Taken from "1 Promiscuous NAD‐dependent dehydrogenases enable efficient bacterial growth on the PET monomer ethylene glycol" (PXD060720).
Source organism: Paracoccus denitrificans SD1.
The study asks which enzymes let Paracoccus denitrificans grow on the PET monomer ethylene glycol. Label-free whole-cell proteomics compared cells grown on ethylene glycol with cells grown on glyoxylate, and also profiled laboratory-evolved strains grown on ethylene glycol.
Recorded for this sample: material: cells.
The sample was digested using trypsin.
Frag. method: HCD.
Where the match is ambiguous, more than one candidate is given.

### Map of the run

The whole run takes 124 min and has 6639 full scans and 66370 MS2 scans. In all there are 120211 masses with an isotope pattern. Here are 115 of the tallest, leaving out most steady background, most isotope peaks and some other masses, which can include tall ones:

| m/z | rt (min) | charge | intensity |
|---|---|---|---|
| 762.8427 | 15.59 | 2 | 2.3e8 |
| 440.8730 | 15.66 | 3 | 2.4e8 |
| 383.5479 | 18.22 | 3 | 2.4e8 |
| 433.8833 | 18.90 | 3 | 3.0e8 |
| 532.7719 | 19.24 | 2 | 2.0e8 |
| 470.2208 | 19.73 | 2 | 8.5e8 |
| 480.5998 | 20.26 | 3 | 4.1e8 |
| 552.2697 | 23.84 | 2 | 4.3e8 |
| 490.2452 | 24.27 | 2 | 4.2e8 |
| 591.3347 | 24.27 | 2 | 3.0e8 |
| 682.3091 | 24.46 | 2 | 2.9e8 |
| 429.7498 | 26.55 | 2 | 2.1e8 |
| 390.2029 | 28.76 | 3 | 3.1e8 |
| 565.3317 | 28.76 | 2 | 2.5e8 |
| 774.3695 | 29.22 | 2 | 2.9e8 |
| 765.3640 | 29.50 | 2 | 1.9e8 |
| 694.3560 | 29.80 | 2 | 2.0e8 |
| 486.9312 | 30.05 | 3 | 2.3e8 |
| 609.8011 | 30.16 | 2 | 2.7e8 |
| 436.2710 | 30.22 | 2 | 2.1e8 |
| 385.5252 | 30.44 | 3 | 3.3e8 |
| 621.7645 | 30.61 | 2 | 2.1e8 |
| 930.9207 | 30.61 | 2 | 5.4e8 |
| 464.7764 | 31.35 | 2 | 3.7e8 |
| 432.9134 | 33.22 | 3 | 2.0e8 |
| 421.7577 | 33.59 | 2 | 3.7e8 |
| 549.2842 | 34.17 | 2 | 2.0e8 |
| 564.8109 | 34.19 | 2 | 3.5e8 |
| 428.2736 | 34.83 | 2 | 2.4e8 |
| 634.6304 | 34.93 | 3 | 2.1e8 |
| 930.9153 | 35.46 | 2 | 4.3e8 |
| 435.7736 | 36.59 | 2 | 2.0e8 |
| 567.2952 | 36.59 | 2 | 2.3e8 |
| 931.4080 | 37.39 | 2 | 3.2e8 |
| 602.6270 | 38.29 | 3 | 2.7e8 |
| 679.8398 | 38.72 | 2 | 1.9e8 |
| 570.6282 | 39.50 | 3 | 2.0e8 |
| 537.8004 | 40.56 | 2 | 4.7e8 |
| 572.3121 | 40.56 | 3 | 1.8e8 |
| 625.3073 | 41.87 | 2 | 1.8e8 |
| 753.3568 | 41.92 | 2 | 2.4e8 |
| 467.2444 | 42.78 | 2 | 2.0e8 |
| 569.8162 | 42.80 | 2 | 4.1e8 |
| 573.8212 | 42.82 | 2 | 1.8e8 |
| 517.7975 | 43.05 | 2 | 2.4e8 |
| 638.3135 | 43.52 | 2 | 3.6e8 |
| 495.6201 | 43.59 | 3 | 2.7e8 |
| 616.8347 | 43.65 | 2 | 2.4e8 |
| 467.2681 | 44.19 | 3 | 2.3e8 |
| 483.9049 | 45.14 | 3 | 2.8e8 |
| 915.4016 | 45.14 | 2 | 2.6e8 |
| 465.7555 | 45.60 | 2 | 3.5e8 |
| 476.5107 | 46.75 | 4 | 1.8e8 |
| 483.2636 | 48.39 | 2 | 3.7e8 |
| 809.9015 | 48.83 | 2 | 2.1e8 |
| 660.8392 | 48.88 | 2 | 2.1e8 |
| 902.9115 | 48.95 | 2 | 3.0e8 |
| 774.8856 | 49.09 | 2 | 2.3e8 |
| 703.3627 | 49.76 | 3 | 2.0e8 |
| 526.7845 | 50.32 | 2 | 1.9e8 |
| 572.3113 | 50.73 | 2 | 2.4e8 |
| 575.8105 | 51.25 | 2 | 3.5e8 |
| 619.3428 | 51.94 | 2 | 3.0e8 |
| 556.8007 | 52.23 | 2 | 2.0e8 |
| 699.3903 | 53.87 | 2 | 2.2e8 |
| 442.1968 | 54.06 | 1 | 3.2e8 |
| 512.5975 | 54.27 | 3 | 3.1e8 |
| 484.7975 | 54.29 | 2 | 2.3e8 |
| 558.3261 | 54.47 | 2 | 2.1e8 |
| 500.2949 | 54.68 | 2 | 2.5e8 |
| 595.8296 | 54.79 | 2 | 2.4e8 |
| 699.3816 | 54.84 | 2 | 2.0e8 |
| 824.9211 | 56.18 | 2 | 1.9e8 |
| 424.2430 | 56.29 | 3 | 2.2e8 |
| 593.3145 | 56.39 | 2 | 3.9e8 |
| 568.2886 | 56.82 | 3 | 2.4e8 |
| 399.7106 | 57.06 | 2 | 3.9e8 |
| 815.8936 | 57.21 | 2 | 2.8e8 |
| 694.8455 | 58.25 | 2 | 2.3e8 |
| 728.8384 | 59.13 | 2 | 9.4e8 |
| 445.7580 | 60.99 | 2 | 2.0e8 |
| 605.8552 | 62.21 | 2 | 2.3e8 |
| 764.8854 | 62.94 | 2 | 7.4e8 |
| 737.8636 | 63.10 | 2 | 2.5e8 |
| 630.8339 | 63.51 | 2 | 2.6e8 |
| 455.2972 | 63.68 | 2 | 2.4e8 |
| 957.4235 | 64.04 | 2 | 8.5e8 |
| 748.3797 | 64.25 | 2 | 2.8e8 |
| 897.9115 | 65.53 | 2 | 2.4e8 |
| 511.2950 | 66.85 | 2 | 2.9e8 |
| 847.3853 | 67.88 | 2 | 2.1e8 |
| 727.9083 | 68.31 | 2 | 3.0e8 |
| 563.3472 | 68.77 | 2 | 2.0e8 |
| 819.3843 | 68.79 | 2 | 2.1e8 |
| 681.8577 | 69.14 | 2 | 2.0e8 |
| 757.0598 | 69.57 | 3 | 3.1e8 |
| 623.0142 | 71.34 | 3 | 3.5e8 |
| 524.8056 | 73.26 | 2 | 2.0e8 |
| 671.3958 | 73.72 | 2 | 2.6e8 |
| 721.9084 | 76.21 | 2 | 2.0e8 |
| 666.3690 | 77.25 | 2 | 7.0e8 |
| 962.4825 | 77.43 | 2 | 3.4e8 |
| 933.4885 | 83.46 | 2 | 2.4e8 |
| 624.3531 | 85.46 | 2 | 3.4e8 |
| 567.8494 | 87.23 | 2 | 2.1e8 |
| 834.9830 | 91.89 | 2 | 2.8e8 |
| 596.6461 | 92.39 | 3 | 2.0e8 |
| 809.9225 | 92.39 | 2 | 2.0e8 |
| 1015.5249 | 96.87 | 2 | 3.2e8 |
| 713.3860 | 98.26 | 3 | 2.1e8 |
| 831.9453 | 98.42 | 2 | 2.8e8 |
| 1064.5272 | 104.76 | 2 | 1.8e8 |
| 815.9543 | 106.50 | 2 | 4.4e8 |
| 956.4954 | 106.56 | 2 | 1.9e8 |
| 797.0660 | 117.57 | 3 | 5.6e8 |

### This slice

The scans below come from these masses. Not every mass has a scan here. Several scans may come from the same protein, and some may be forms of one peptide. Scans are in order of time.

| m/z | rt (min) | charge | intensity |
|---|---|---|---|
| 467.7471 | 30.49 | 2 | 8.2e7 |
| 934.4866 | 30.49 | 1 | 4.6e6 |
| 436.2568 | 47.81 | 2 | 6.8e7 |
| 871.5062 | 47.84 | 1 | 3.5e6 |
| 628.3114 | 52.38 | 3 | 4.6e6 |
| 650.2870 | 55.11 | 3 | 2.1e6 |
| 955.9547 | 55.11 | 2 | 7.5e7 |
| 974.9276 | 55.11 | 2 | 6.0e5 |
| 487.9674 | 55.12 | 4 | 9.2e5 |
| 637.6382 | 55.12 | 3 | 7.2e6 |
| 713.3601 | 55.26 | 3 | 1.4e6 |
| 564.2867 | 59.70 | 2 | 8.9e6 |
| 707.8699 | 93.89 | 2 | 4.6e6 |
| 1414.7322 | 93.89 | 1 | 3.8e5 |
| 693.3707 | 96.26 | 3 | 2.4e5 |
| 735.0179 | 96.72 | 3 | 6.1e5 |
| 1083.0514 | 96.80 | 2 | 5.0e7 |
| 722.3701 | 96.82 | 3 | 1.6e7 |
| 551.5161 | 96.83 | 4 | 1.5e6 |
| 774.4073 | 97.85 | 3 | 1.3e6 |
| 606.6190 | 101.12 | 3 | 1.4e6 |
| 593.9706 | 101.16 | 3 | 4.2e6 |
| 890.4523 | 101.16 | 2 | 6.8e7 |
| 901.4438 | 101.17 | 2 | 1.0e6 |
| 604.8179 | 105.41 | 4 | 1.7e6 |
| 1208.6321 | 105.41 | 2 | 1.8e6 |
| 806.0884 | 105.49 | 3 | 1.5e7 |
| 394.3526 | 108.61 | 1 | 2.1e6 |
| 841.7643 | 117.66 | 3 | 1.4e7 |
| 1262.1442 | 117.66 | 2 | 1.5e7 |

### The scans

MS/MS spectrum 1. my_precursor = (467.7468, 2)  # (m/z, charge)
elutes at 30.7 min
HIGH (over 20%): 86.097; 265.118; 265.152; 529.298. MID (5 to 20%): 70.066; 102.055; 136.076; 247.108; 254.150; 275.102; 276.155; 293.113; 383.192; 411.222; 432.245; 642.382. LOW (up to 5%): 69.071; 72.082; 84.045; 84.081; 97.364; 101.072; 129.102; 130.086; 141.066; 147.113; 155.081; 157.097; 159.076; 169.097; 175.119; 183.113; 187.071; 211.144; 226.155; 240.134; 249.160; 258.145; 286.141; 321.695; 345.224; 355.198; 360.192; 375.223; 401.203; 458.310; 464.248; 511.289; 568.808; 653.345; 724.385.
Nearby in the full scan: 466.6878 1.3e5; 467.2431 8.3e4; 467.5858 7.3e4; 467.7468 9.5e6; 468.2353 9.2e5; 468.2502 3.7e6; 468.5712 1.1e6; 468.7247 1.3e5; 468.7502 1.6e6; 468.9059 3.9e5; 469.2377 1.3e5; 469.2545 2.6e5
Candidate sequences:
#1 EYIPGVEK - 0.99
Protein: Elongation factor G (fusA, A1B023)
Fragment assignments:
imm L/I 86.097
y5 529.298
a2 265.118
y5++ 265.152
b2 293.113
PGVE internal 383.192
imm P 70.066
y4 432.245
y6 642.382
y2 276.155
PGV internal 254.150
b2-H2O 275.102
a1 102.055
imm Y 136.076
y2-H2O 258.145
PG internal 155.081
y1-H2O 129.102
y1 147.113
y5-H2O 511.289
imm E-H2O 84.045
y3 375.223
imm V 72.082
imm K-NH3 84.081
GV internal 157.097
y1-NH3 130.086
GVE internal 286.141
y6++ 321.695
IP internal 211.144

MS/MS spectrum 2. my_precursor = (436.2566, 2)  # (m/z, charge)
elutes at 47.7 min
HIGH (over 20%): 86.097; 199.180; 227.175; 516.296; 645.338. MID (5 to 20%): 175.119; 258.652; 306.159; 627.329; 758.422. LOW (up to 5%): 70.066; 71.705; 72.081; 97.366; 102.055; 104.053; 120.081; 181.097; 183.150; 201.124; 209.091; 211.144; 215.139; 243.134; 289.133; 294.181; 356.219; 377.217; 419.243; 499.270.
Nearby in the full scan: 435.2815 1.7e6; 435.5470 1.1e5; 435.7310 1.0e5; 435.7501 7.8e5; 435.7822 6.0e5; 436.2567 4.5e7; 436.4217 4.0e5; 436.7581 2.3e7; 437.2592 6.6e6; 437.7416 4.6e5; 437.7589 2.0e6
Candidate sequences:
#1 LLEPIMR - 0.99
Protein: Elongation factor G (fusA, A1B023)
Fragment assignments:
imm L/I 86.097
a2 199.180
y4 516.296
y5 645.338
b2 227.175
y1 175.119
y6 758.422
y4++ 258.652
y5-H2O 627.329
y2 306.159
LE internal 243.134
y4-NH3 499.270
LE-CO internal 215.139
y3 419.243
y2-NH3 289.133
imm E 102.055
imm P 70.066
PI internal 211.144
b3 356.219
PI-CO internal 183.150
imm M 104.053

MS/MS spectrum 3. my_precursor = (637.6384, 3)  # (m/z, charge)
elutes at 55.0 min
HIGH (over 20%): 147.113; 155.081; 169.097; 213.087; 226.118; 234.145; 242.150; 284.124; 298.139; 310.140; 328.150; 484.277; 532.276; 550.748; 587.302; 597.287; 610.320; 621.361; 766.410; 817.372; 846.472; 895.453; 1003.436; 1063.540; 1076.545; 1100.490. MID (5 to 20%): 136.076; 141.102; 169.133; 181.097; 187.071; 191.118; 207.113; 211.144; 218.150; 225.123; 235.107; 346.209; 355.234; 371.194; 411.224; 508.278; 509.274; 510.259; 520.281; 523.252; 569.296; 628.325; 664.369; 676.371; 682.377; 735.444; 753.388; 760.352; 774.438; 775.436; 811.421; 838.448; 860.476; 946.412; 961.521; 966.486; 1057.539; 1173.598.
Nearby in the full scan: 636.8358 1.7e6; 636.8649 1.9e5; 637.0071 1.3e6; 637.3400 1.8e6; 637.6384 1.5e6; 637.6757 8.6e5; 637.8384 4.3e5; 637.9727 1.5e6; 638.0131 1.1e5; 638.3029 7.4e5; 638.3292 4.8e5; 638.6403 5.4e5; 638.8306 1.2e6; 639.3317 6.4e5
Candidate sequences:
#1 LQIEPTEPGEGYSFESK - 0.99
Protein: Elongation factor G (fusA, A1B023)
Fragment assignments:
y10++ 550.748
y7 817.372
b2 242.150
y10 1100.490
y9 1003.436
y5 597.287
EPG internal 284.124
y2 234.145
b4 484.277
y1 147.113
EPT internal 328.150
EPT-H2O internal 310.140
imm Y 136.076
y8 946.412
b3 355.234
b7 811.421
y4 510.259
y6 760.352
QIE internal 371.194
b2-NH3 225.123
b6-H2O 664.369
b6 682.377

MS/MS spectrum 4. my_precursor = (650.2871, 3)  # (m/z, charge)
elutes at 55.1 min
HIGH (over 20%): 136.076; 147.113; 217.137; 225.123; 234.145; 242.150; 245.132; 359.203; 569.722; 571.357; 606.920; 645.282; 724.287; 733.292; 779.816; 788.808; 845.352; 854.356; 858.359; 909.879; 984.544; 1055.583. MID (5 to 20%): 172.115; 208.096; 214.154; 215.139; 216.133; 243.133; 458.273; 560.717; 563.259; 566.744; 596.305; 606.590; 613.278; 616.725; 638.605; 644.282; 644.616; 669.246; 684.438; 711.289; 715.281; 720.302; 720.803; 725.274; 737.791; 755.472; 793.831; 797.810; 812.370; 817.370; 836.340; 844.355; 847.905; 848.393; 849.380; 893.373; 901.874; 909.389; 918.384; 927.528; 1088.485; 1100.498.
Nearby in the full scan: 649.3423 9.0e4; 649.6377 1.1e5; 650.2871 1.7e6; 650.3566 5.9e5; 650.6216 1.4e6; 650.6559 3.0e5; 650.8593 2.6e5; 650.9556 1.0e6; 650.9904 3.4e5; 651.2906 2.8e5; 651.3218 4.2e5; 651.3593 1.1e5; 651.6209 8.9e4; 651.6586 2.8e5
Against scan 3, this peptide measures about 37.95 Da heavier. The peaks in common include scan 3's b2, y1, y2, y7 and y10.
Candidate sequences:
#1 LQIEPTEPGEGYSFESK + a calcium ion in place of two protons (+37.947 Da) (site open) - 0.90
Protein: Elongation factor G (fusA, A1B023)
Fragment assignments:
y15++ 854.356
b2 242.150
y2 234.145
y13++ 733.292
y15-H2O++ 845.352
y16-NH3++ 909.879
y13-H2O++ 724.287
y14-H2O++ 788.808
b2-NH3 225.123
y1 147.113
imm Y 136.076
parent-NH3+++ 644.616
y16++ 918.384
y14++ 797.810
parent-H2O+++ 644.282
IE-CO internal 215.139
a2 214.154
y2-H2O 216.133
y7 817.370
y10 1100.498
IE internal 243.133

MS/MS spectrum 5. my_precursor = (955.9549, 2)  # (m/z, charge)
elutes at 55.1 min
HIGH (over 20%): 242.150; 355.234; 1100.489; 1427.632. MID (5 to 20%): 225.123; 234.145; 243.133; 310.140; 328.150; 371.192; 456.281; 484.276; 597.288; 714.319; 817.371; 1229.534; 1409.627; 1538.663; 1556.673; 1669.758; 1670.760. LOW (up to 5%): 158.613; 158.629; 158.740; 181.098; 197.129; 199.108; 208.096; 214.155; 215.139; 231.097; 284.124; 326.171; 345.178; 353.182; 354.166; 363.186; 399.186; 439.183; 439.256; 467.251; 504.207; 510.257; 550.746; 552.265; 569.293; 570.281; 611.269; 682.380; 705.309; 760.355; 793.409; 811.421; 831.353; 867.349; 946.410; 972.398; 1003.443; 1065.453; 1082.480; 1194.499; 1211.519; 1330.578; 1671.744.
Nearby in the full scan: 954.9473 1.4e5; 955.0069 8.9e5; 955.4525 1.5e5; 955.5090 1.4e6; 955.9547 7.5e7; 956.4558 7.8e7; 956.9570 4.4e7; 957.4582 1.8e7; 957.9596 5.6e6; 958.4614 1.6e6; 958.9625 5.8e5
Same neutral mass as scan 3, at another charge and at about the same time. Recurring here: that scan's y4, y5, y6, y7, y8, y9, y10 and y10++.
Candidate sequences:
#1 LQIEPTEPGEGYSFESK - 0.99
Protein: Elongation factor G (fusA, A1B023)
Fragment assignments:
b2 242.150
y13 1427.632
y10 1100.489
b3 355.234
b2-NH3 225.123
y13++ 714.319
b4 484.276
y7 817.371
QIE internal 371.192
y14 1556.673
y15 isotope 1670.760
y15 1669.758
EPT-H2O internal 310.140
EPT internal 328.150
IE internal 243.133
y5 597.288
y14-H2O 1538.663
y13-H2O 1409.627
y11 1229.534
y2 234.145
a4 456.281
a2 214.155
y12 1330.578
b4-NH3 467.251
y9 1003.443
y4 510.257
PT internal 199.108
PT-H2O internal 181.098
QIE-H2O internal 353.182
y10++ 550.746
b7 811.421
y11-H2O 1211.519
IE-CO internal 215.139
y10-H2O 1082.480
y8 946.410
y6 760.355
TE internal 231.097
b7-H2O 793.409
y13-H2O++ 705.309
y3 363.186
y3-H2O 345.178
PGEGY internal 504.207
EPG internal 284.124
b6 682.380
PTEPGE internal 611.269

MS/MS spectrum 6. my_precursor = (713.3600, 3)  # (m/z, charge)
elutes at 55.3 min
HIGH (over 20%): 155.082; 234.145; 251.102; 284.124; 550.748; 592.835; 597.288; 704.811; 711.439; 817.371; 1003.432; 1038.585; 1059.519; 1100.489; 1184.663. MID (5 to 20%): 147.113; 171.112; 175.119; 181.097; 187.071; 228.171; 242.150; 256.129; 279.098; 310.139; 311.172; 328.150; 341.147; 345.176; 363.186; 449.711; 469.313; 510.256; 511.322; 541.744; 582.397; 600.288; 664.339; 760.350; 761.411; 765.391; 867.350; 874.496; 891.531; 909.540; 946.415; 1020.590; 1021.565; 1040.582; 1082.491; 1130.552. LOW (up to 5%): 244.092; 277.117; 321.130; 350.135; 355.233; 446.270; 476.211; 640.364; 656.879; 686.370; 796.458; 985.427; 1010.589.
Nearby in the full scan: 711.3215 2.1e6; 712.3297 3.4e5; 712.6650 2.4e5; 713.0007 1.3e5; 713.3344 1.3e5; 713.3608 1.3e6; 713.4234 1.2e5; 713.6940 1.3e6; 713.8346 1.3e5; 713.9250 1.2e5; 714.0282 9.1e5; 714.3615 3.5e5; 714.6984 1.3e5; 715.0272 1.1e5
Compared with scan 5, this peptide measures about 227.16 Da heavier. Shared peaks include scan 5's y4, y5, y6, y7, y8, y9, y10 and y10++. Shifted by that mass: that scan's b2 to 469.313 (b4 here), b3 to 582.397 (b5 here), b4 to 711.439 (b6 here), b6 to 909.540 (b8 here), b7 to 1038.585 (b9 here).
Candidate sequences:
#1 VKLQIEPTEPGEGYSFESK - 0.99
Protein: Elongation factor G (fusA, A1B023)
Fragment assignments:
y10++ 550.748
y10 1100.489
y7 817.371
y9 1003.432
b9 1038.585
YS internal 251.102
b6 711.439
y2 234.145
EPG internal 284.124
y5 597.288
PG internal 155.082
y8 946.415
b8 909.540
b8-H2O 891.531
EPT-H2O internal 310.139
LQ internal 242.150
y4 510.256
y6 760.350
EPT internal 328.150
b5 582.397
y10-H2O++ 541.744
PGEG internal 341.147
y1 147.113
GE internal 187.071
b9-NH3 1021.565
b2 228.171
y3 363.186
y3-H2O 345.176
b4 469.313
FE internal 277.117
LQI internal 355.233
b8-H2O++ 446.270
GEG internal 244.092
y9-H2O 985.427
EGY internal 350.135
a9 1010.589

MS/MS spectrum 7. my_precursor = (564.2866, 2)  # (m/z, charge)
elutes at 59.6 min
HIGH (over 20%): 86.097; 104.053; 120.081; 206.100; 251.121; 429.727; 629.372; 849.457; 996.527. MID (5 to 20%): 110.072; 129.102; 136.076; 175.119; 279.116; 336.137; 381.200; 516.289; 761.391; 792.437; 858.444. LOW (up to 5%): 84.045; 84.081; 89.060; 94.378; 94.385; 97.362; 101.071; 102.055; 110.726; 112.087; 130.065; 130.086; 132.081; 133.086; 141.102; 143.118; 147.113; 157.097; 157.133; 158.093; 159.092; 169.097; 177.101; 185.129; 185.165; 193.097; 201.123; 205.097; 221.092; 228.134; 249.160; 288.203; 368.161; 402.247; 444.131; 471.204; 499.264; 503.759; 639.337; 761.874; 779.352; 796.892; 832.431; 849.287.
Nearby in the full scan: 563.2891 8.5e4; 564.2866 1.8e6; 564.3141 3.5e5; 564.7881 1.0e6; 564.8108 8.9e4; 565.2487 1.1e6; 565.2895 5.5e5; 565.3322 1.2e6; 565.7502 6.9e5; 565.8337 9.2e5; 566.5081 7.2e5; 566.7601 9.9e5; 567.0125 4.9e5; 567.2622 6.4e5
Candidate sequences:
#1 MFGYINNLR - 0.99
Protein: Elongation factor G (fusA, A1B023)
Fragment assignments:
y7 849.457
a2 251.121
imm M 104.053
imm L/I 86.097
imm F 120.081
y5 629.372
y8 996.527
b3 336.137
imm Y 136.076
y4 516.289
b2 279.116
y6 792.437
y1 175.119
GY-CO internal 193.097
FG internal 205.097
FG-CO internal 177.101
y2 288.203
y3 402.247
FGY internal 368.161
IN internal 228.134
y4-NH3 499.264
y7-NH3 832.431
imm R-NH3 112.087
GY internal 221.092
y1-NH3 158.093

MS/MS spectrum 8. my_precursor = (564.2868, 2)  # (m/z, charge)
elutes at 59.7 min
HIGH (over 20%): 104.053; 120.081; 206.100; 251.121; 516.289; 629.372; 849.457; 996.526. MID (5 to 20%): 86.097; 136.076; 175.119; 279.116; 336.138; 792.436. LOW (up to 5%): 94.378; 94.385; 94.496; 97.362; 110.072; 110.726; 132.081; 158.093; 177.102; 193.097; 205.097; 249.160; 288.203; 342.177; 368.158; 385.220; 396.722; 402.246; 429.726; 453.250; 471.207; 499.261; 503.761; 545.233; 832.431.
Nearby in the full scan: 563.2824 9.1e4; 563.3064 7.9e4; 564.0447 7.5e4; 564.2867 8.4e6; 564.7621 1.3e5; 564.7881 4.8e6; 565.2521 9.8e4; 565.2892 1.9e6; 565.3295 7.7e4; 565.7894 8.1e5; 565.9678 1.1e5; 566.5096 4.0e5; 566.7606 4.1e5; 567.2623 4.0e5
Same precursor as scan 7 and at about the same time. Recurring here: that scan's y1, y2, y3, y4, y5, y6, y7 and y8.
Candidate sequences:
#1 MFGYINNLR - 0.99
Protein: Elongation factor G (fusA, A1B023)
Fragment assignments:
y7 849.457
a2 251.121
imm M 104.053
y5 629.372
y8 996.526
imm F 120.081
y4 516.289
b2 279.116
b3 336.138
y6 792.436
imm Y 136.076
imm L/I 86.097
y1 175.119
FGY internal 368.158
FG internal 205.097
y3 402.246
y7-NH3 832.431
y2 288.203
y4-NH3 499.261
y6++ 396.722
FG-CO internal 177.102
y3-NH3 385.220
y1-NH3 158.093
INN internal 342.177

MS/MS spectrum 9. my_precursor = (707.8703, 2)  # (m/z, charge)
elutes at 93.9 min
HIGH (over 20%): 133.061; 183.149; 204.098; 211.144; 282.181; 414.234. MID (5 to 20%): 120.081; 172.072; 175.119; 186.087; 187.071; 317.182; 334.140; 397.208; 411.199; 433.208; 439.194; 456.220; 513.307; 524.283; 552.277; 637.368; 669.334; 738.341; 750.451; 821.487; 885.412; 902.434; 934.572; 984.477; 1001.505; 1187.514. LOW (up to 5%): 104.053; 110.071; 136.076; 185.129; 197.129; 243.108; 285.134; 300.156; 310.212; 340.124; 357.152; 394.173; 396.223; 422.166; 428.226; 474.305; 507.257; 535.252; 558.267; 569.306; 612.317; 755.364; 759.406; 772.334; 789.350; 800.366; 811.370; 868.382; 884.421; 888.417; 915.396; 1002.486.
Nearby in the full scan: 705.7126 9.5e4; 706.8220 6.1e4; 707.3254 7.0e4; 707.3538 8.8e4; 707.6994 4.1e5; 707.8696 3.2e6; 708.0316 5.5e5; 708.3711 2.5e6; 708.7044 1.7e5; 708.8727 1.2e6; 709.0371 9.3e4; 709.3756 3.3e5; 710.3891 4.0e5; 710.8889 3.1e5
Candidate sequences:
#1 GNANVIDAFVPLAN - 0.99
Protein: Elongation factor G (fusA, A1B023)
Fragment assignments:
y4 414.234
y1 133.061
PL internal 211.144
PLA internal 282.181
y2 204.098
PL-CO internal 183.149
y4-NH3 397.208
b5 456.220
y2-NH3 187.071
b5-NH3 439.194
y5 513.307
b10 1001.505
imm F 120.081
b9 902.434
b2 172.072
b9-NH3 885.412
y2-H2O 186.087
DAF internal 334.140
b6-NH3 552.277
b10-NH3 984.477
DAFV internal 433.208
y3 317.182
b8-NH3 738.341
b6 569.306
b3 243.108
LA internal 185.129
b4-NH3 340.124
b4 357.152
b8 755.364
VP internal 197.129
VPL internal 310.212
b9-H2O 884.421
a5 428.226
y3-NH3 300.156
y4-H2O 396.223

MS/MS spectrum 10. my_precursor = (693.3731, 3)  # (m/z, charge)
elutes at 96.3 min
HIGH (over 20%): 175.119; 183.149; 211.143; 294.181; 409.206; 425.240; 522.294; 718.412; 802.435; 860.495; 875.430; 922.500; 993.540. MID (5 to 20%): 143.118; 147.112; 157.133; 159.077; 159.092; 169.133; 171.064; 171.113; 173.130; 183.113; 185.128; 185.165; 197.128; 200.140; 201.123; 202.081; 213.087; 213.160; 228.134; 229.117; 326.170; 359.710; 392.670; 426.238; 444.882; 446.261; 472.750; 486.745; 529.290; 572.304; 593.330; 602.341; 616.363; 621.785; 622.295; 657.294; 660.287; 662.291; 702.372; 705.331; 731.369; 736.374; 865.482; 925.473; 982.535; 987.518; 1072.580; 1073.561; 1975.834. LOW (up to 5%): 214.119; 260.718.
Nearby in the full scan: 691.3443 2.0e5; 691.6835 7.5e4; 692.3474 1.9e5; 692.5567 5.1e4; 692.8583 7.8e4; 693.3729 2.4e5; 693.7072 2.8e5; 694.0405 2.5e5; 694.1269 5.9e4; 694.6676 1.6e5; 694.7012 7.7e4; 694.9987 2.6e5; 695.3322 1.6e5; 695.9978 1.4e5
Candidate sequences:
#1 GIKSVMDSGPLAGFPVIDFK - 0.99
Protein: Elongation factor G (fusA, A1B023)
Fragment assignments:
y6 718.412
y8 922.500
y9 993.540
y2 294.181
PVID internal 425.240
b9 875.430
y4 522.294
y3 409.206
PL-CO internal 183.149
PL internal 211.143
PV internal 197.128
a2 143.118
y1 147.112
y6++ 359.710
y7 865.482
PV-CO internal 169.133
b10++ 486.745
b2 171.113
VI-CO internal 185.165
y11++ 602.341
y11-H2O++ 593.330
VI internal 213.160
LA-CO internal 157.133
ID internal 229.117
b7 731.369
ID-CO internal 201.123
PVIDF internal 572.304
LA internal 185.128

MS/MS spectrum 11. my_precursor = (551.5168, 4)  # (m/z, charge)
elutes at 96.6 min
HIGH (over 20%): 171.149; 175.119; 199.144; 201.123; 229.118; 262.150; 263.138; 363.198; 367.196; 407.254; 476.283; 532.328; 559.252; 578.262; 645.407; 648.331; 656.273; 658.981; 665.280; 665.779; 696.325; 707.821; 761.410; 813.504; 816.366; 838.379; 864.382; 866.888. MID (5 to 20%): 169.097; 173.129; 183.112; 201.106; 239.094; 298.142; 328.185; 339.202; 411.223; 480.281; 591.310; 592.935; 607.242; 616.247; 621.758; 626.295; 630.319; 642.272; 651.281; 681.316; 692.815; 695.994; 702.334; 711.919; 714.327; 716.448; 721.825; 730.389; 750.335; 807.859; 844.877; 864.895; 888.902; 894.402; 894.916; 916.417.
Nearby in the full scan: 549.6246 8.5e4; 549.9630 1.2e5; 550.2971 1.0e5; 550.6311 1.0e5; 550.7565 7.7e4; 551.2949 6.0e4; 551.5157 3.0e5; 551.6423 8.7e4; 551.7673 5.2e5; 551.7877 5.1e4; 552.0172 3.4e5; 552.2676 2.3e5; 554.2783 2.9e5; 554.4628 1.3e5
Candidate sequences:
#1 VEVVTPEEYTGSIIGDLTSR + a calcium ion in place of two protons (+37.947 Da) (site open) - 0.90
Protein: Elongation factor G (fusA, A1B023)
Fragment assignments:
a2 201.123
y6 648.331
b2 229.118
y3 363.198
y4 476.283
y15++ 838.379
y7 761.410
y1 175.119
y2 262.150
y5 591.310
y16++ 888.902
b3 328.185
y6-H2O 630.319

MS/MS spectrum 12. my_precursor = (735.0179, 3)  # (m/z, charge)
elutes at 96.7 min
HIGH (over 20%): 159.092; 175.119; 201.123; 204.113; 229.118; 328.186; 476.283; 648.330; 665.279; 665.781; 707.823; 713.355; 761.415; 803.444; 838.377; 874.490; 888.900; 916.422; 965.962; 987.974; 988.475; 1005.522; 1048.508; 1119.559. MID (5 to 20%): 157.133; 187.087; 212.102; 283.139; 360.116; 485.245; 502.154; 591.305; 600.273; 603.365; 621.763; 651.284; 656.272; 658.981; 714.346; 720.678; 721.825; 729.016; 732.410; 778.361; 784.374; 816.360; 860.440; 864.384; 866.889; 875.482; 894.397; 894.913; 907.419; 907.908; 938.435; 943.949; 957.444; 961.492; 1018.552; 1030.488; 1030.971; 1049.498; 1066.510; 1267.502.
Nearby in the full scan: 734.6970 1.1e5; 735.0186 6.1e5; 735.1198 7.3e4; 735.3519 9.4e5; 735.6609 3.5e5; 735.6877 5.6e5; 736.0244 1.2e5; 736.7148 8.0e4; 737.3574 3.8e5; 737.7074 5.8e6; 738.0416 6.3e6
The same neutral mass as scan 11, in a different charge state and at about the same time. The peaks in common include that scan's b3, y1, y4, y5, y6, y7, y15++ and y16++.
Candidate sequences:
#1 VEVVTPEEYTGSIIGDLTSR + a calcium ion in place of two protons (+37.947 Da) (site open) - 0.90
Protein: Elongation factor G (fusA, A1B023)
Fragment assignments:
y6 648.330
b2 229.118
y7 761.415
a2 201.123
y4 476.283
y15++ 838.377
b3 328.186
y18++ isotope 988.475
y16++ 888.900
y1 175.119
y18++ 987.974
y17++ 938.435
y10 1018.552
y18+++ 658.981
parent-H2O+++ 729.016
y5 591.305

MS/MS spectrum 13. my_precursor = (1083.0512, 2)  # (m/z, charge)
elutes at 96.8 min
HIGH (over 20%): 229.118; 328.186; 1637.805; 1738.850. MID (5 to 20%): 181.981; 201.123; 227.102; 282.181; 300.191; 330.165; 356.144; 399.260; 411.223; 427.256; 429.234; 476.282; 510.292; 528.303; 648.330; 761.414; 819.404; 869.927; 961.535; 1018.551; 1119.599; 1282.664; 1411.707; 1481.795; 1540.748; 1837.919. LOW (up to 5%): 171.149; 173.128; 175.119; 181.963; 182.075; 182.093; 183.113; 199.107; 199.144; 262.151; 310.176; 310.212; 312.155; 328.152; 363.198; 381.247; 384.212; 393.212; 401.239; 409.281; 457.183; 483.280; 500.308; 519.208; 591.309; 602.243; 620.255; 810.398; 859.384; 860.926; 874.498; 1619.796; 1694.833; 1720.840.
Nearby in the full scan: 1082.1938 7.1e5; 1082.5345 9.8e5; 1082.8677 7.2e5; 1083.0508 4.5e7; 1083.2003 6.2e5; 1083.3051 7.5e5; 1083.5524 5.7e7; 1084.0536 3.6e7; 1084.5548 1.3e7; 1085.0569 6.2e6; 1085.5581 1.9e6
Compared with scan 12, the neutral mass is about 37.94 Da lighter. The peaks in common include scan 12's b2, b3, y1, y4, y5, y6, y7 and y10. Moved by the same mass, divided by the ion's charge: scan 12's y15++ to 819.404, y16++ to 869.927.
Candidate sequences:
#1 VEVVTPEEYTGSIIGDLTSR - 0.99
Protein: Elongation factor G (fusA, A1B023)
Fragment assignments:
y15 1637.805
b3 328.186
b2 229.118
y16 1738.850
EVVT internal 429.234
y15++ 819.404
y6 648.330
y11 1119.599
y10 1018.551
a2 201.123
y12 1282.664
y4 476.282
y7 761.414
b4 427.256
b5 528.303
a3 300.191
y13 1411.707
y16++ 869.927
b5-H2O 510.292
a4 399.260
PEE internal 356.144
DLT internal 330.165
y17 1837.919
y14 1540.748
y9 961.535
PE internal 227.102
VV internal 199.144
y8 874.498
VV-CO internal 171.149
y3 363.198
PEEY internal 519.208
y15-H2O++ 810.398
PEEYT internal 620.255
a5 500.308
y15-H2O 1619.796
TP internal 199.107
y5 591.309
b3-H2O 310.176
DLT-H2O internal 312.155
y2 262.151
TPE internal 328.152
y16-H2O++ 860.926
y1 175.119
y16-H2O 1720.840

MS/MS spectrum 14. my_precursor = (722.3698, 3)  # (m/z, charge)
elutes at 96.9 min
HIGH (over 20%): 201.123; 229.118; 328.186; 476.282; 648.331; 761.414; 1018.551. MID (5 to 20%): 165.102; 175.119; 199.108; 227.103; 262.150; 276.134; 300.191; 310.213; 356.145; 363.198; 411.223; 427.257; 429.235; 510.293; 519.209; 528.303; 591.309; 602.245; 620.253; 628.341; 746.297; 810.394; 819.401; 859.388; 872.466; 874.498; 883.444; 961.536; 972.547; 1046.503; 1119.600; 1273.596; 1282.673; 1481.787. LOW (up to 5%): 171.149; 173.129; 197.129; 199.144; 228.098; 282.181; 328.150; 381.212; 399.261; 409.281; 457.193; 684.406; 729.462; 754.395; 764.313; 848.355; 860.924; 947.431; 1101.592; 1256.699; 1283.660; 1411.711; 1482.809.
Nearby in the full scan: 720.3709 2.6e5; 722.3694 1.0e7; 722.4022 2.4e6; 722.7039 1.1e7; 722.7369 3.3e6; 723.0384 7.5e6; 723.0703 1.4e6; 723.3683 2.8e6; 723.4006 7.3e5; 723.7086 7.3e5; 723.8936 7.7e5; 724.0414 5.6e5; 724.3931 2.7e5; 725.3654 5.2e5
Same neutral mass as scan 13, in a different charge state and at about the same time. The peaks in common include that scan's y7, y8, y9, y10, y11, y12, y13 and y15++.
Candidate sequences:
#1 VEVVTPEEYTGSIIGDLTSR - 0.99
Protein: Elongation factor G (fusA, A1B023)
Fragment assignments:
y6 648.331
y7 761.414
b2 229.118
b3 328.186
y4 476.282
y10 1018.551
a2 201.123
PEE internal 356.145
y11 1119.600
y5 591.309
y8 874.498
PE internal 227.103
b5 528.303
y9 961.536
b8 883.444
b4 427.257
b5-H2O 510.293
y3 363.198
y8-NH3++ 429.235
PEEYT internal 620.253
y1 175.119
PEEY internal 519.209
y15-H2O++ 810.394
b12-H2O 1273.596
TP internal 199.108
y15++ 819.401
b9 1046.503
a3 300.191
y12 1282.673
y2 262.150
y13 1411.711
TPE internal 328.150
VV internal 199.144
y16-H2O++ 860.924
TPEE internal 457.193
VV-CO internal 171.149
y11-H2O 1101.592
a4 399.261
y7++ 381.212
b7 754.395

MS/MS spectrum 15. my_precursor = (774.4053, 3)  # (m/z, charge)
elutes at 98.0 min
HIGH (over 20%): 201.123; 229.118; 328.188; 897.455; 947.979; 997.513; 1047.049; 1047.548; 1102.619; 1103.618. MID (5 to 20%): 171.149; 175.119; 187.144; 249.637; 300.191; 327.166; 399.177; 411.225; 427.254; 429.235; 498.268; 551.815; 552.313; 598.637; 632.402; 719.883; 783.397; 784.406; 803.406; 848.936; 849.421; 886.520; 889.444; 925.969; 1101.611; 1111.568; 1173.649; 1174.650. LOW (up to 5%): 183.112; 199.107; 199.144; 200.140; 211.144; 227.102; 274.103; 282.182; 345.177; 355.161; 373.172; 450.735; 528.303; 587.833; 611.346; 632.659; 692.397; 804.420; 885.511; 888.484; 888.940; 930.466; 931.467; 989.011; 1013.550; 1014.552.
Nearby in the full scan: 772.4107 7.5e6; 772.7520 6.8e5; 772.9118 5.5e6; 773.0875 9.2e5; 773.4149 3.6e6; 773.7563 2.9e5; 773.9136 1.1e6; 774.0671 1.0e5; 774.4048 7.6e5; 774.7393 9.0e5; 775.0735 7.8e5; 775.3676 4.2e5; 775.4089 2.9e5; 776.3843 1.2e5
Compared with scan 13, this peptide measures about 156.11 Da heavier. Shared peaks include that scan's b2, b3, b4, b5 and y1. Shifted by that mass, divided by the ion's charge: that scan's y10 to 1174.650 (y11 here), y15++ to 897.455 (y16++ here), y16++ to 947.979 (y17++ here).
Candidate sequences:
#1 VEVVTPEEYTGSIIGDLTSRR - 0.99
Protein: Elongation factor G (fusA, A1B023)
Fragment assignments:
y16++ 897.455
b2 229.118
y17++ 947.979
y18++ 997.513
y19++ isotope 1047.548
a2 201.123
b3 328.188
y19++ 1047.049
y11 1174.650
y14++ 784.406
y1 175.119
EVVT internal 429.235
y13++ 719.883
y16-NH3++ isotope 889.444
a3 300.191
VV-CO internal 171.149
y15++ 848.936
y20++ 1111.568
b4 427.254
VV internal 199.144
y11++ 587.833
y16-NH3++ 888.940
PE internal 227.102
b5 528.303
TP internal 199.107
y18-NH3++ 989.011

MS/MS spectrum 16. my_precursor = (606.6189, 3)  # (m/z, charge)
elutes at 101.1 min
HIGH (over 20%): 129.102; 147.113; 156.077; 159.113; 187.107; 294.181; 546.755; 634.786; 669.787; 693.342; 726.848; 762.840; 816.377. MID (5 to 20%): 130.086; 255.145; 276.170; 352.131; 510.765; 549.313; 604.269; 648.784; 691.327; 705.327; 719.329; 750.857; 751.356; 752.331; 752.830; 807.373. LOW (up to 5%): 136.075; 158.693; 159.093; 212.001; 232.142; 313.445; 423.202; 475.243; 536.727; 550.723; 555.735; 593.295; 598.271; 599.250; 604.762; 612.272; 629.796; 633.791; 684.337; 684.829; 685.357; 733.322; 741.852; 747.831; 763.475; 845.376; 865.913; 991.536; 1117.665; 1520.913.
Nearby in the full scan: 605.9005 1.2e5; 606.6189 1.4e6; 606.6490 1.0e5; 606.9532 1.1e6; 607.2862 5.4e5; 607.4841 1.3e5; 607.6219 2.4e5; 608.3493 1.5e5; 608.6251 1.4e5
Candidate sequences:
#1 SVMDSGPLAGFPVIDFK plus a calcium ion in place of two protons (+37.947 Da), site not determined - 0.40
Protein: Elongation factor G (fusA, A1B023), if the peptide is right
Fragment assignments:
a2 159.113
y2 294.181
y15++ 816.377
y1-H2O 129.102
y1 147.113
b2 187.107
y1-NH3 130.086
y15-H2O++ 807.373
y14++ isotope 751.356
y14++ 750.857
y2-H2O 276.170
y14-H2O++ 741.852
y16++ 865.913

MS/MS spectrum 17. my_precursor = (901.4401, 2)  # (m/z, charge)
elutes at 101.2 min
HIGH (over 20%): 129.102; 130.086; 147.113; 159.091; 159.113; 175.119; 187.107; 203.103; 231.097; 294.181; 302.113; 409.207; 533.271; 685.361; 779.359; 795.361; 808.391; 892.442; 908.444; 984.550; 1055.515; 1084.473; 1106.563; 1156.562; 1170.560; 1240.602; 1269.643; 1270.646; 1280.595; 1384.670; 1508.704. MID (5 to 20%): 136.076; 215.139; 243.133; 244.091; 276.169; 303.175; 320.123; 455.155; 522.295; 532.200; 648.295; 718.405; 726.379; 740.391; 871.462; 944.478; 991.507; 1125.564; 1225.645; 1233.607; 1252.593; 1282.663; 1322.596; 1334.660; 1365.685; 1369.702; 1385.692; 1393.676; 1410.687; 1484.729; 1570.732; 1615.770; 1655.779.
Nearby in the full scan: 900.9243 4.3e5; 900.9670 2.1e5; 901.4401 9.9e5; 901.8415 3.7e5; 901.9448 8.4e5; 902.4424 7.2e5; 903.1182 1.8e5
Candidate sequences: no confident match

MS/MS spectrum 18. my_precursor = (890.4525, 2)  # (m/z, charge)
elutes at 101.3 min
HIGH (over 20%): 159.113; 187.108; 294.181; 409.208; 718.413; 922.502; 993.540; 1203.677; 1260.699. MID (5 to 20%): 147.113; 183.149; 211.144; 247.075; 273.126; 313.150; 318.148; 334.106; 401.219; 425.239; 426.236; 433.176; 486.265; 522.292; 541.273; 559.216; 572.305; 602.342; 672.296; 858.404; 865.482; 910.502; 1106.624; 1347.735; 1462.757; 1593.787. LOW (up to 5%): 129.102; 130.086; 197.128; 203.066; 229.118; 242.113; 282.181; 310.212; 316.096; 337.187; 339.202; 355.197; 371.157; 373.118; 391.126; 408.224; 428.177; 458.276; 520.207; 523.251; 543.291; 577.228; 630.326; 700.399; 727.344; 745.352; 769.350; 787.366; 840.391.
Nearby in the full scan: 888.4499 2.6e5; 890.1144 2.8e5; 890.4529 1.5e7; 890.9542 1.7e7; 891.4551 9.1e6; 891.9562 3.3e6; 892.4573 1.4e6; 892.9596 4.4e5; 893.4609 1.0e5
Compared with scan 10, this peptide measures about 298.21 Da lighter. Shared peaks include scan 10's y2, y3, y4, y6, y7, y8, y9 and y11++. Shifted by that mass: that scan's b9 to 577.228 (b6 here).
Candidate sequences:
#1 SVMDSGPLAGFPVIDFK - 0.99
Protein: Elongation factor G (fusA, A1B023)
Fragment assignments:
y8 922.502
y6 718.413
y11 1203.677
y9 993.540
b2 187.108
a2 159.113
y12 1260.699
y3 409.208
y2 294.181
PVID internal 425.239
y13 1347.735
y14 1462.757
y4 522.292
y7 865.482
y11++ 602.342
MDS internal 334.106
MD internal 247.075
y1 147.113
b4 433.176
y10 1106.624
b3 318.148
b6-H2O 559.216
PL-CO internal 183.149
y15 1593.787
PVIDF internal 572.305
b9 858.404
PL internal 211.144
GFPV internal 401.219
y6-H2O 700.399
b5 520.207
b8-H2O 769.350
y1-H2O 129.102
DS internal 203.066
PV internal 197.128
SGP internal 242.113
b8 787.366
SGPL internal 355.197
GPLA internal 339.202
b9-H2O 840.391
y1-NH3 130.086
MDS-H2O internal 316.096
PVI internal 310.212
PLA internal 282.181
b6 577.228
MDSG internal 391.126
ID internal 229.118

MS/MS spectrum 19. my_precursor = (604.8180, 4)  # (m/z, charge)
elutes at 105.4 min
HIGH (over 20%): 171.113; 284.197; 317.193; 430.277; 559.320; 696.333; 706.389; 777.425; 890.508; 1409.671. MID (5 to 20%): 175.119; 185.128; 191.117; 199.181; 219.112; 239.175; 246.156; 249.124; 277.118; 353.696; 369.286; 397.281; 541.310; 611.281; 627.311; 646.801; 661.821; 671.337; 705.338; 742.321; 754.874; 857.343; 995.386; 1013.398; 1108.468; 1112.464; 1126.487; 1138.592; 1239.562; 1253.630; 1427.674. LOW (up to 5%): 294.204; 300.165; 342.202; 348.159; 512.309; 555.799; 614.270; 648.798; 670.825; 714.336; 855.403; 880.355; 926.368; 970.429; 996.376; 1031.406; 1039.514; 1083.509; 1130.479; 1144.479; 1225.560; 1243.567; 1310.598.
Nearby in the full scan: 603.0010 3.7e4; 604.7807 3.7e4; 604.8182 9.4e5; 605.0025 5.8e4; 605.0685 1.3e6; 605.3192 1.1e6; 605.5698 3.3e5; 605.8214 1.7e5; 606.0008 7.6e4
Candidate sequences:
#1 VALIDGAFHDVDSSVLAFEIAAR - 0.99
Protein: Elongation factor G (fusA, A1B023)
Fragment assignments:
y6 706.389
y7 777.425
y5 559.320
y4 430.277
b2 171.113
y3 317.193
b3 284.197
y8 890.508
b14-H2O 1409.671
FE internal 277.118
y1 175.119
y2 246.156
b14-H2O++ 705.338
b12++ 627.311
b14 1427.674
FE-CO internal 249.124
y6++ 353.696
AL internal 185.128
AF-CO internal 191.117
AF internal 219.112
b4 397.281
a4 369.286
b13-H2O++ 661.821
b11 1138.592
y5-H2O 541.310
b15-H2O++ 754.874
b5 512.309
b14++ 714.336
y3-NH3 300.165
b13++ 670.825
LID internal 342.202
b10 1039.514

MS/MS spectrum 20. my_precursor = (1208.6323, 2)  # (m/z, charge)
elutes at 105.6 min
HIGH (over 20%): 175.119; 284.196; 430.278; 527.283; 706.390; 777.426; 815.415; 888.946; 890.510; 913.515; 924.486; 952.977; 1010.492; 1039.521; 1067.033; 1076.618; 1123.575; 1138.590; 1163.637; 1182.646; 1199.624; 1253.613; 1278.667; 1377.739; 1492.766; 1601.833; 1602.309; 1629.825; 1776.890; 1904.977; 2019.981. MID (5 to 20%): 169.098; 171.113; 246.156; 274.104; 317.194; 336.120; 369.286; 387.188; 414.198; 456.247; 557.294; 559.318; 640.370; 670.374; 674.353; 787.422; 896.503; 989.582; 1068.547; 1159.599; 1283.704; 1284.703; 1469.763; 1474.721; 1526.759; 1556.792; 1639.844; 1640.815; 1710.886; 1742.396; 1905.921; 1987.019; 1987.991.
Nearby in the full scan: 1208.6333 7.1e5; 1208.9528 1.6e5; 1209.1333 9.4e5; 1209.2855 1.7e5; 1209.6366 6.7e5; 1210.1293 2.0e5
The same neutral mass as scan 19, at another charge and at about the same time. Shared peaks include that scan's y1, y2, y3, y4, y5, y6, y7 and y8.
Candidate sequences:
#1 VALIDGAFHDVDSSVLAFEIAAR - 0.99
Protein: Elongation factor G (fusA, A1B023)
Fragment assignments:
y14 1492.766
y15 1629.825
y18++ 952.977
y11 1163.637
y12 1278.667
b3 284.196
y13 1377.739
y16 1776.890
b10 1039.521
b9 924.486
y19 2019.981
y7 777.426
y15++ 815.415
y8 890.510
y1 175.119
parent-H2O++ 1199.624
b12 1253.613
y21++ 1123.575
y6 706.390
b11 1138.590
y19++ 1010.492
y4 430.278
y20++ 1067.033
y16++ 888.946
y10 1076.618
b2 171.113
y5 559.318
b7 640.370
y3 317.194
b16 1639.844
a9 896.503
b17 1710.886
y9 989.582
b15 1526.759
y2 246.156

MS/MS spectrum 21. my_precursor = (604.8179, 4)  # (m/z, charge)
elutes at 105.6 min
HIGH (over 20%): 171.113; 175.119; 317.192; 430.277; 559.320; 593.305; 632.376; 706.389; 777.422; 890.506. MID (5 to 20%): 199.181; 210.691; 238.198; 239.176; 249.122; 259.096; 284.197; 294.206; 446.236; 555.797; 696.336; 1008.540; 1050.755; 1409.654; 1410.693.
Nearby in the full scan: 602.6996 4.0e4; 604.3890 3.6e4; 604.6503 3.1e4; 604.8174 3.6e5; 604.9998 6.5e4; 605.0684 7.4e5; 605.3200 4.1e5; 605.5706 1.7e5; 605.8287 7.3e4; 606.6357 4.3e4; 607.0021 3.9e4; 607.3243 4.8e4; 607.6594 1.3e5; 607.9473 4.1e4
The same precursor as scan 19 and at about the same time. The peaks in common include scan 19's b3, y1, y3, y4, y5, y6, y7 and y8.
Candidate sequences:
#1 VALIDGAFHDVDSSVLAFEIAAR - 0.90
Protein: Elongation factor G (fusA, A1B023)
Fragment assignments:
y6 706.389
y7 777.422
y5 559.320
y4 430.277
y3 317.192
b2 171.113
y8 890.506
y1 175.119
b14-H2O 1409.654
b3 284.197

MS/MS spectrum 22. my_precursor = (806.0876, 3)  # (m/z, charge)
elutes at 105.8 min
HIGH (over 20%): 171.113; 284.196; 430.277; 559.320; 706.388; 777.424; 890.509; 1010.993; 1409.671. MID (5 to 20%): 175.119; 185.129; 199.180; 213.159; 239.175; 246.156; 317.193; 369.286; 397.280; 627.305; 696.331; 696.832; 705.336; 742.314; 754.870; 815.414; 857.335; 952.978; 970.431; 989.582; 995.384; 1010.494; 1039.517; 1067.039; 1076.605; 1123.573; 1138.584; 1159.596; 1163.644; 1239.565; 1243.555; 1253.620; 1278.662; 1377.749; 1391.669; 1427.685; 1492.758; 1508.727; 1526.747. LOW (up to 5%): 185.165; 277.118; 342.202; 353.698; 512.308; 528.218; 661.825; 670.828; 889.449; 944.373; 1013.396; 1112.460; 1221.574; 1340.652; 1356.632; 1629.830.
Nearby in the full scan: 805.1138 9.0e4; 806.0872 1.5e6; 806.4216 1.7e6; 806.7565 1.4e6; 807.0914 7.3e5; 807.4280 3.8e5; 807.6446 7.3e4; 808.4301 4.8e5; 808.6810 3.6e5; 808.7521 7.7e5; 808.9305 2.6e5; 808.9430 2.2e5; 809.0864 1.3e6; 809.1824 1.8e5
The same neutral mass as scan 21, at another charge and at about the same time. Shared peaks include that scan's b3, y1, y3, y4, y5, y6, y7 and y8.
Candidate sequences:
#1 VALIDGAFHDVDSSVLAFEIAAR - 0.99
Protein: Elongation factor G (fusA, A1B023)
Fragment assignments:
y7 777.424
y6 706.388
y8 890.509
b3 284.196
b2 171.113
y5 559.320
y4 430.277
b14-H2O 1409.671
y19++ isotope 1010.993
y3 317.193
b14-H2O++ 705.336
y19++ 1010.494
y2 246.156
y20++ 1067.039
y12 1278.662
b14 1427.685
y14 1492.758
y1 175.119
y21++ 1123.573
y9 989.582
y15++ 815.414
b12++ 627.305
b15-H2O 1508.727
y11 1163.644
b11 1138.584
y18++ 952.978
b15 1526.747
a4 369.286
y13 1377.749
y10 1076.605
b10 1039.517
AL internal 185.129
b12 1253.620
b4 397.280
b15-H2O++ 754.870
VL internal 213.159
LID internal 342.202
b5 512.308
b13++ 670.828
b13-H2O++ 661.825
FE internal 277.118
b13 1340.652
y6++ 353.698
y15 1629.830
VL-CO internal 185.165

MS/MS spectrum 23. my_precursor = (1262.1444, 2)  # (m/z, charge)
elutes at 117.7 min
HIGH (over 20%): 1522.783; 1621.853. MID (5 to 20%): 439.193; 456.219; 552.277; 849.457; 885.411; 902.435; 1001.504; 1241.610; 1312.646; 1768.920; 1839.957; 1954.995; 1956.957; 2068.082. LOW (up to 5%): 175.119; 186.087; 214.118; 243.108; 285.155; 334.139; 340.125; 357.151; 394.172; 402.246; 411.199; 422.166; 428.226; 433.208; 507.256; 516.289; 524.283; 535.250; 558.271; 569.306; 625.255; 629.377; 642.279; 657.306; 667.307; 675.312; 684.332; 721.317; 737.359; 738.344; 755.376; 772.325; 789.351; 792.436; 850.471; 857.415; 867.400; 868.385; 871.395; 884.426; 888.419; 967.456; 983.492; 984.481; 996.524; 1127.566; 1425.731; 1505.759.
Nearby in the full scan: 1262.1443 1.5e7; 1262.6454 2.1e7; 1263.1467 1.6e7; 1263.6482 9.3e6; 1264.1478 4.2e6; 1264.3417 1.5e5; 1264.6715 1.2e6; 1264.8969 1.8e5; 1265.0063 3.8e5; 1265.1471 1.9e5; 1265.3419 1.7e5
Relative to scan 9, the neutral mass is about 1108.55 Da heavier. Shared peaks include scan 9's b3, b4, b5, b6, b9 and b10. Shifted by that mass: that scan's y1 to 1241.610 (y10 here), y2 to 1312.646 (y11 here), y3 to 1425.731 (y12 here), y4 to 1522.783 (y13 here), y5 to 1621.853 (y14 here).
Candidate sequences:
#1 GNANVIDAFVPLANMFGYINNLR - 0.98
Protein: Elongation factor G (fusA, A1B023)
Fragment assignments:
y13 1522.783
y14 1621.853
y15 1768.920
y17 1954.995
b5 456.219
b5-NH3 439.193
y18 2068.082
y16 1839.957
b9 902.435
y10 1241.610
y7 849.457
b9-NH3 885.411
y11 1312.646
b10 1001.504
b6-NH3 552.277
y8 996.524
y4 516.289
b10-NH3 984.481
b8-NH3 738.344
y13-NH3 1505.759
b4 357.151
b6 569.306
y9 1127.566
y5 629.377
a5 428.226
b4-NH3 340.125
y1 175.119
ANV internal 285.155
b3 243.108
y12 1425.731
DAFV internal 433.208
NV internal 214.118
b8-H2O 737.359
b9-H2O 884.426
b7-NH3 667.307
b7 684.332
DAF internal 334.139
NA internal 186.087
b10-H2O 983.492
y3 402.246
y6 792.436

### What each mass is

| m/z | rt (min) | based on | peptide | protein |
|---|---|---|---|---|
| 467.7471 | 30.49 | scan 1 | EYIPGVEK | fusA |
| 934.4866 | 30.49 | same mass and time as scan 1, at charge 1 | EYIPGVEK | fusA |
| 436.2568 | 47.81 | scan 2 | LLEPIMR | fusA |
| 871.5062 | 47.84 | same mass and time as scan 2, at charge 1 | LLEPIMR | fusA |
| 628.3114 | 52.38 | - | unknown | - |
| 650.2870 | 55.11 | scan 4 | LQIEPTEPGEGYSFESK with a calcium ion in place of two protons (+37.947 Da); the site is not settled | fusA |
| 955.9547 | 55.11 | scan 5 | LQIEPTEPGEGYSFESK | fusA |
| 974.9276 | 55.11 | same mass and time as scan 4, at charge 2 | LQIEPTEPGEGYSFESK and a calcium ion in place of two protons (+37.947 Da), position not fixed by the fragments | fusA |
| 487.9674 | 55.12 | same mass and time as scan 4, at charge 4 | LQIEPTEPGEGYSFESK plus a calcium ion in place of two protons (+37.947 Da), site not determined | fusA |
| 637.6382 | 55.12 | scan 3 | LQIEPTEPGEGYSFESK | fusA |
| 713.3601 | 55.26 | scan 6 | VKLQIEPTEPGEGYSFESK | fusA |
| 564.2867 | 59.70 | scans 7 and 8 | MFGYINNLR | fusA |
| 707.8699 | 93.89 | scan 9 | GNANVIDAFVPLAN | fusA |
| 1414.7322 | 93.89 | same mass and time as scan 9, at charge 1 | GNANVIDAFVPLAN | fusA |
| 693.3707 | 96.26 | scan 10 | GIKSVMDSGPLAGFPVIDFK | fusA |
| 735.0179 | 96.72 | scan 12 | VEVVTPEEYTGSIIGDLTSR with a calcium ion in place of two protons (+37.947 Da); the site is not settled | fusA |
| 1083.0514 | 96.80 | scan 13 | VEVVTPEEYTGSIIGDLTSR | fusA |
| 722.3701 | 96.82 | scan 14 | VEVVTPEEYTGSIIGDLTSR | fusA |
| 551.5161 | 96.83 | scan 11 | VEVVTPEEYTGSIIGDLTSR with a calcium ion in place of two protons (+37.947 Da) (unlocalised) | fusA |
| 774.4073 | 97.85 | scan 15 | VEVVTPEEYTGSIIGDLTSRR | fusA |
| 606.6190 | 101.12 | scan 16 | SVMDSGPLAGFPVIDFK plus a calcium ion in place of two protons (+37.947 Da), site not determined (only a guess) | fusA, if the peptide is right |
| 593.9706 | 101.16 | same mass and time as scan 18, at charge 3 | SVMDSGPLAGFPVIDFK | fusA |
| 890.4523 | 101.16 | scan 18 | SVMDSGPLAGFPVIDFK | fusA |
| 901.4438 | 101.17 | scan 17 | unknown | - |
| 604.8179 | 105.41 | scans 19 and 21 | VALIDGAFHDVDSSVLAFEIAAR | fusA |
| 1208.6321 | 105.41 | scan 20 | VALIDGAFHDVDSSVLAFEIAAR | fusA |
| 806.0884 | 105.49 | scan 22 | VALIDGAFHDVDSSVLAFEIAAR | fusA |
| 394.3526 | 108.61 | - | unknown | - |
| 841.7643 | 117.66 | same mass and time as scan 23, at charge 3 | GNANVIDAFVPLANMFGYINNLR | fusA |
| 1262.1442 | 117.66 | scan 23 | GNANVIDAFVPLANMFGYINNLR | fusA |

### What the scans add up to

- Scans 1, 2, 3, 4, 5, 6, 7, 8, 9, 10, 11, 12, 13, 14, 15, 18, 19, 20, 21, 22 and 23: 12 peptides of Elongation factor G (fusA, A1B023). These scans cover residues 525-543, 552-602, 616-643 and 653-675 of its 707 residues. Scan 16 may belong here too.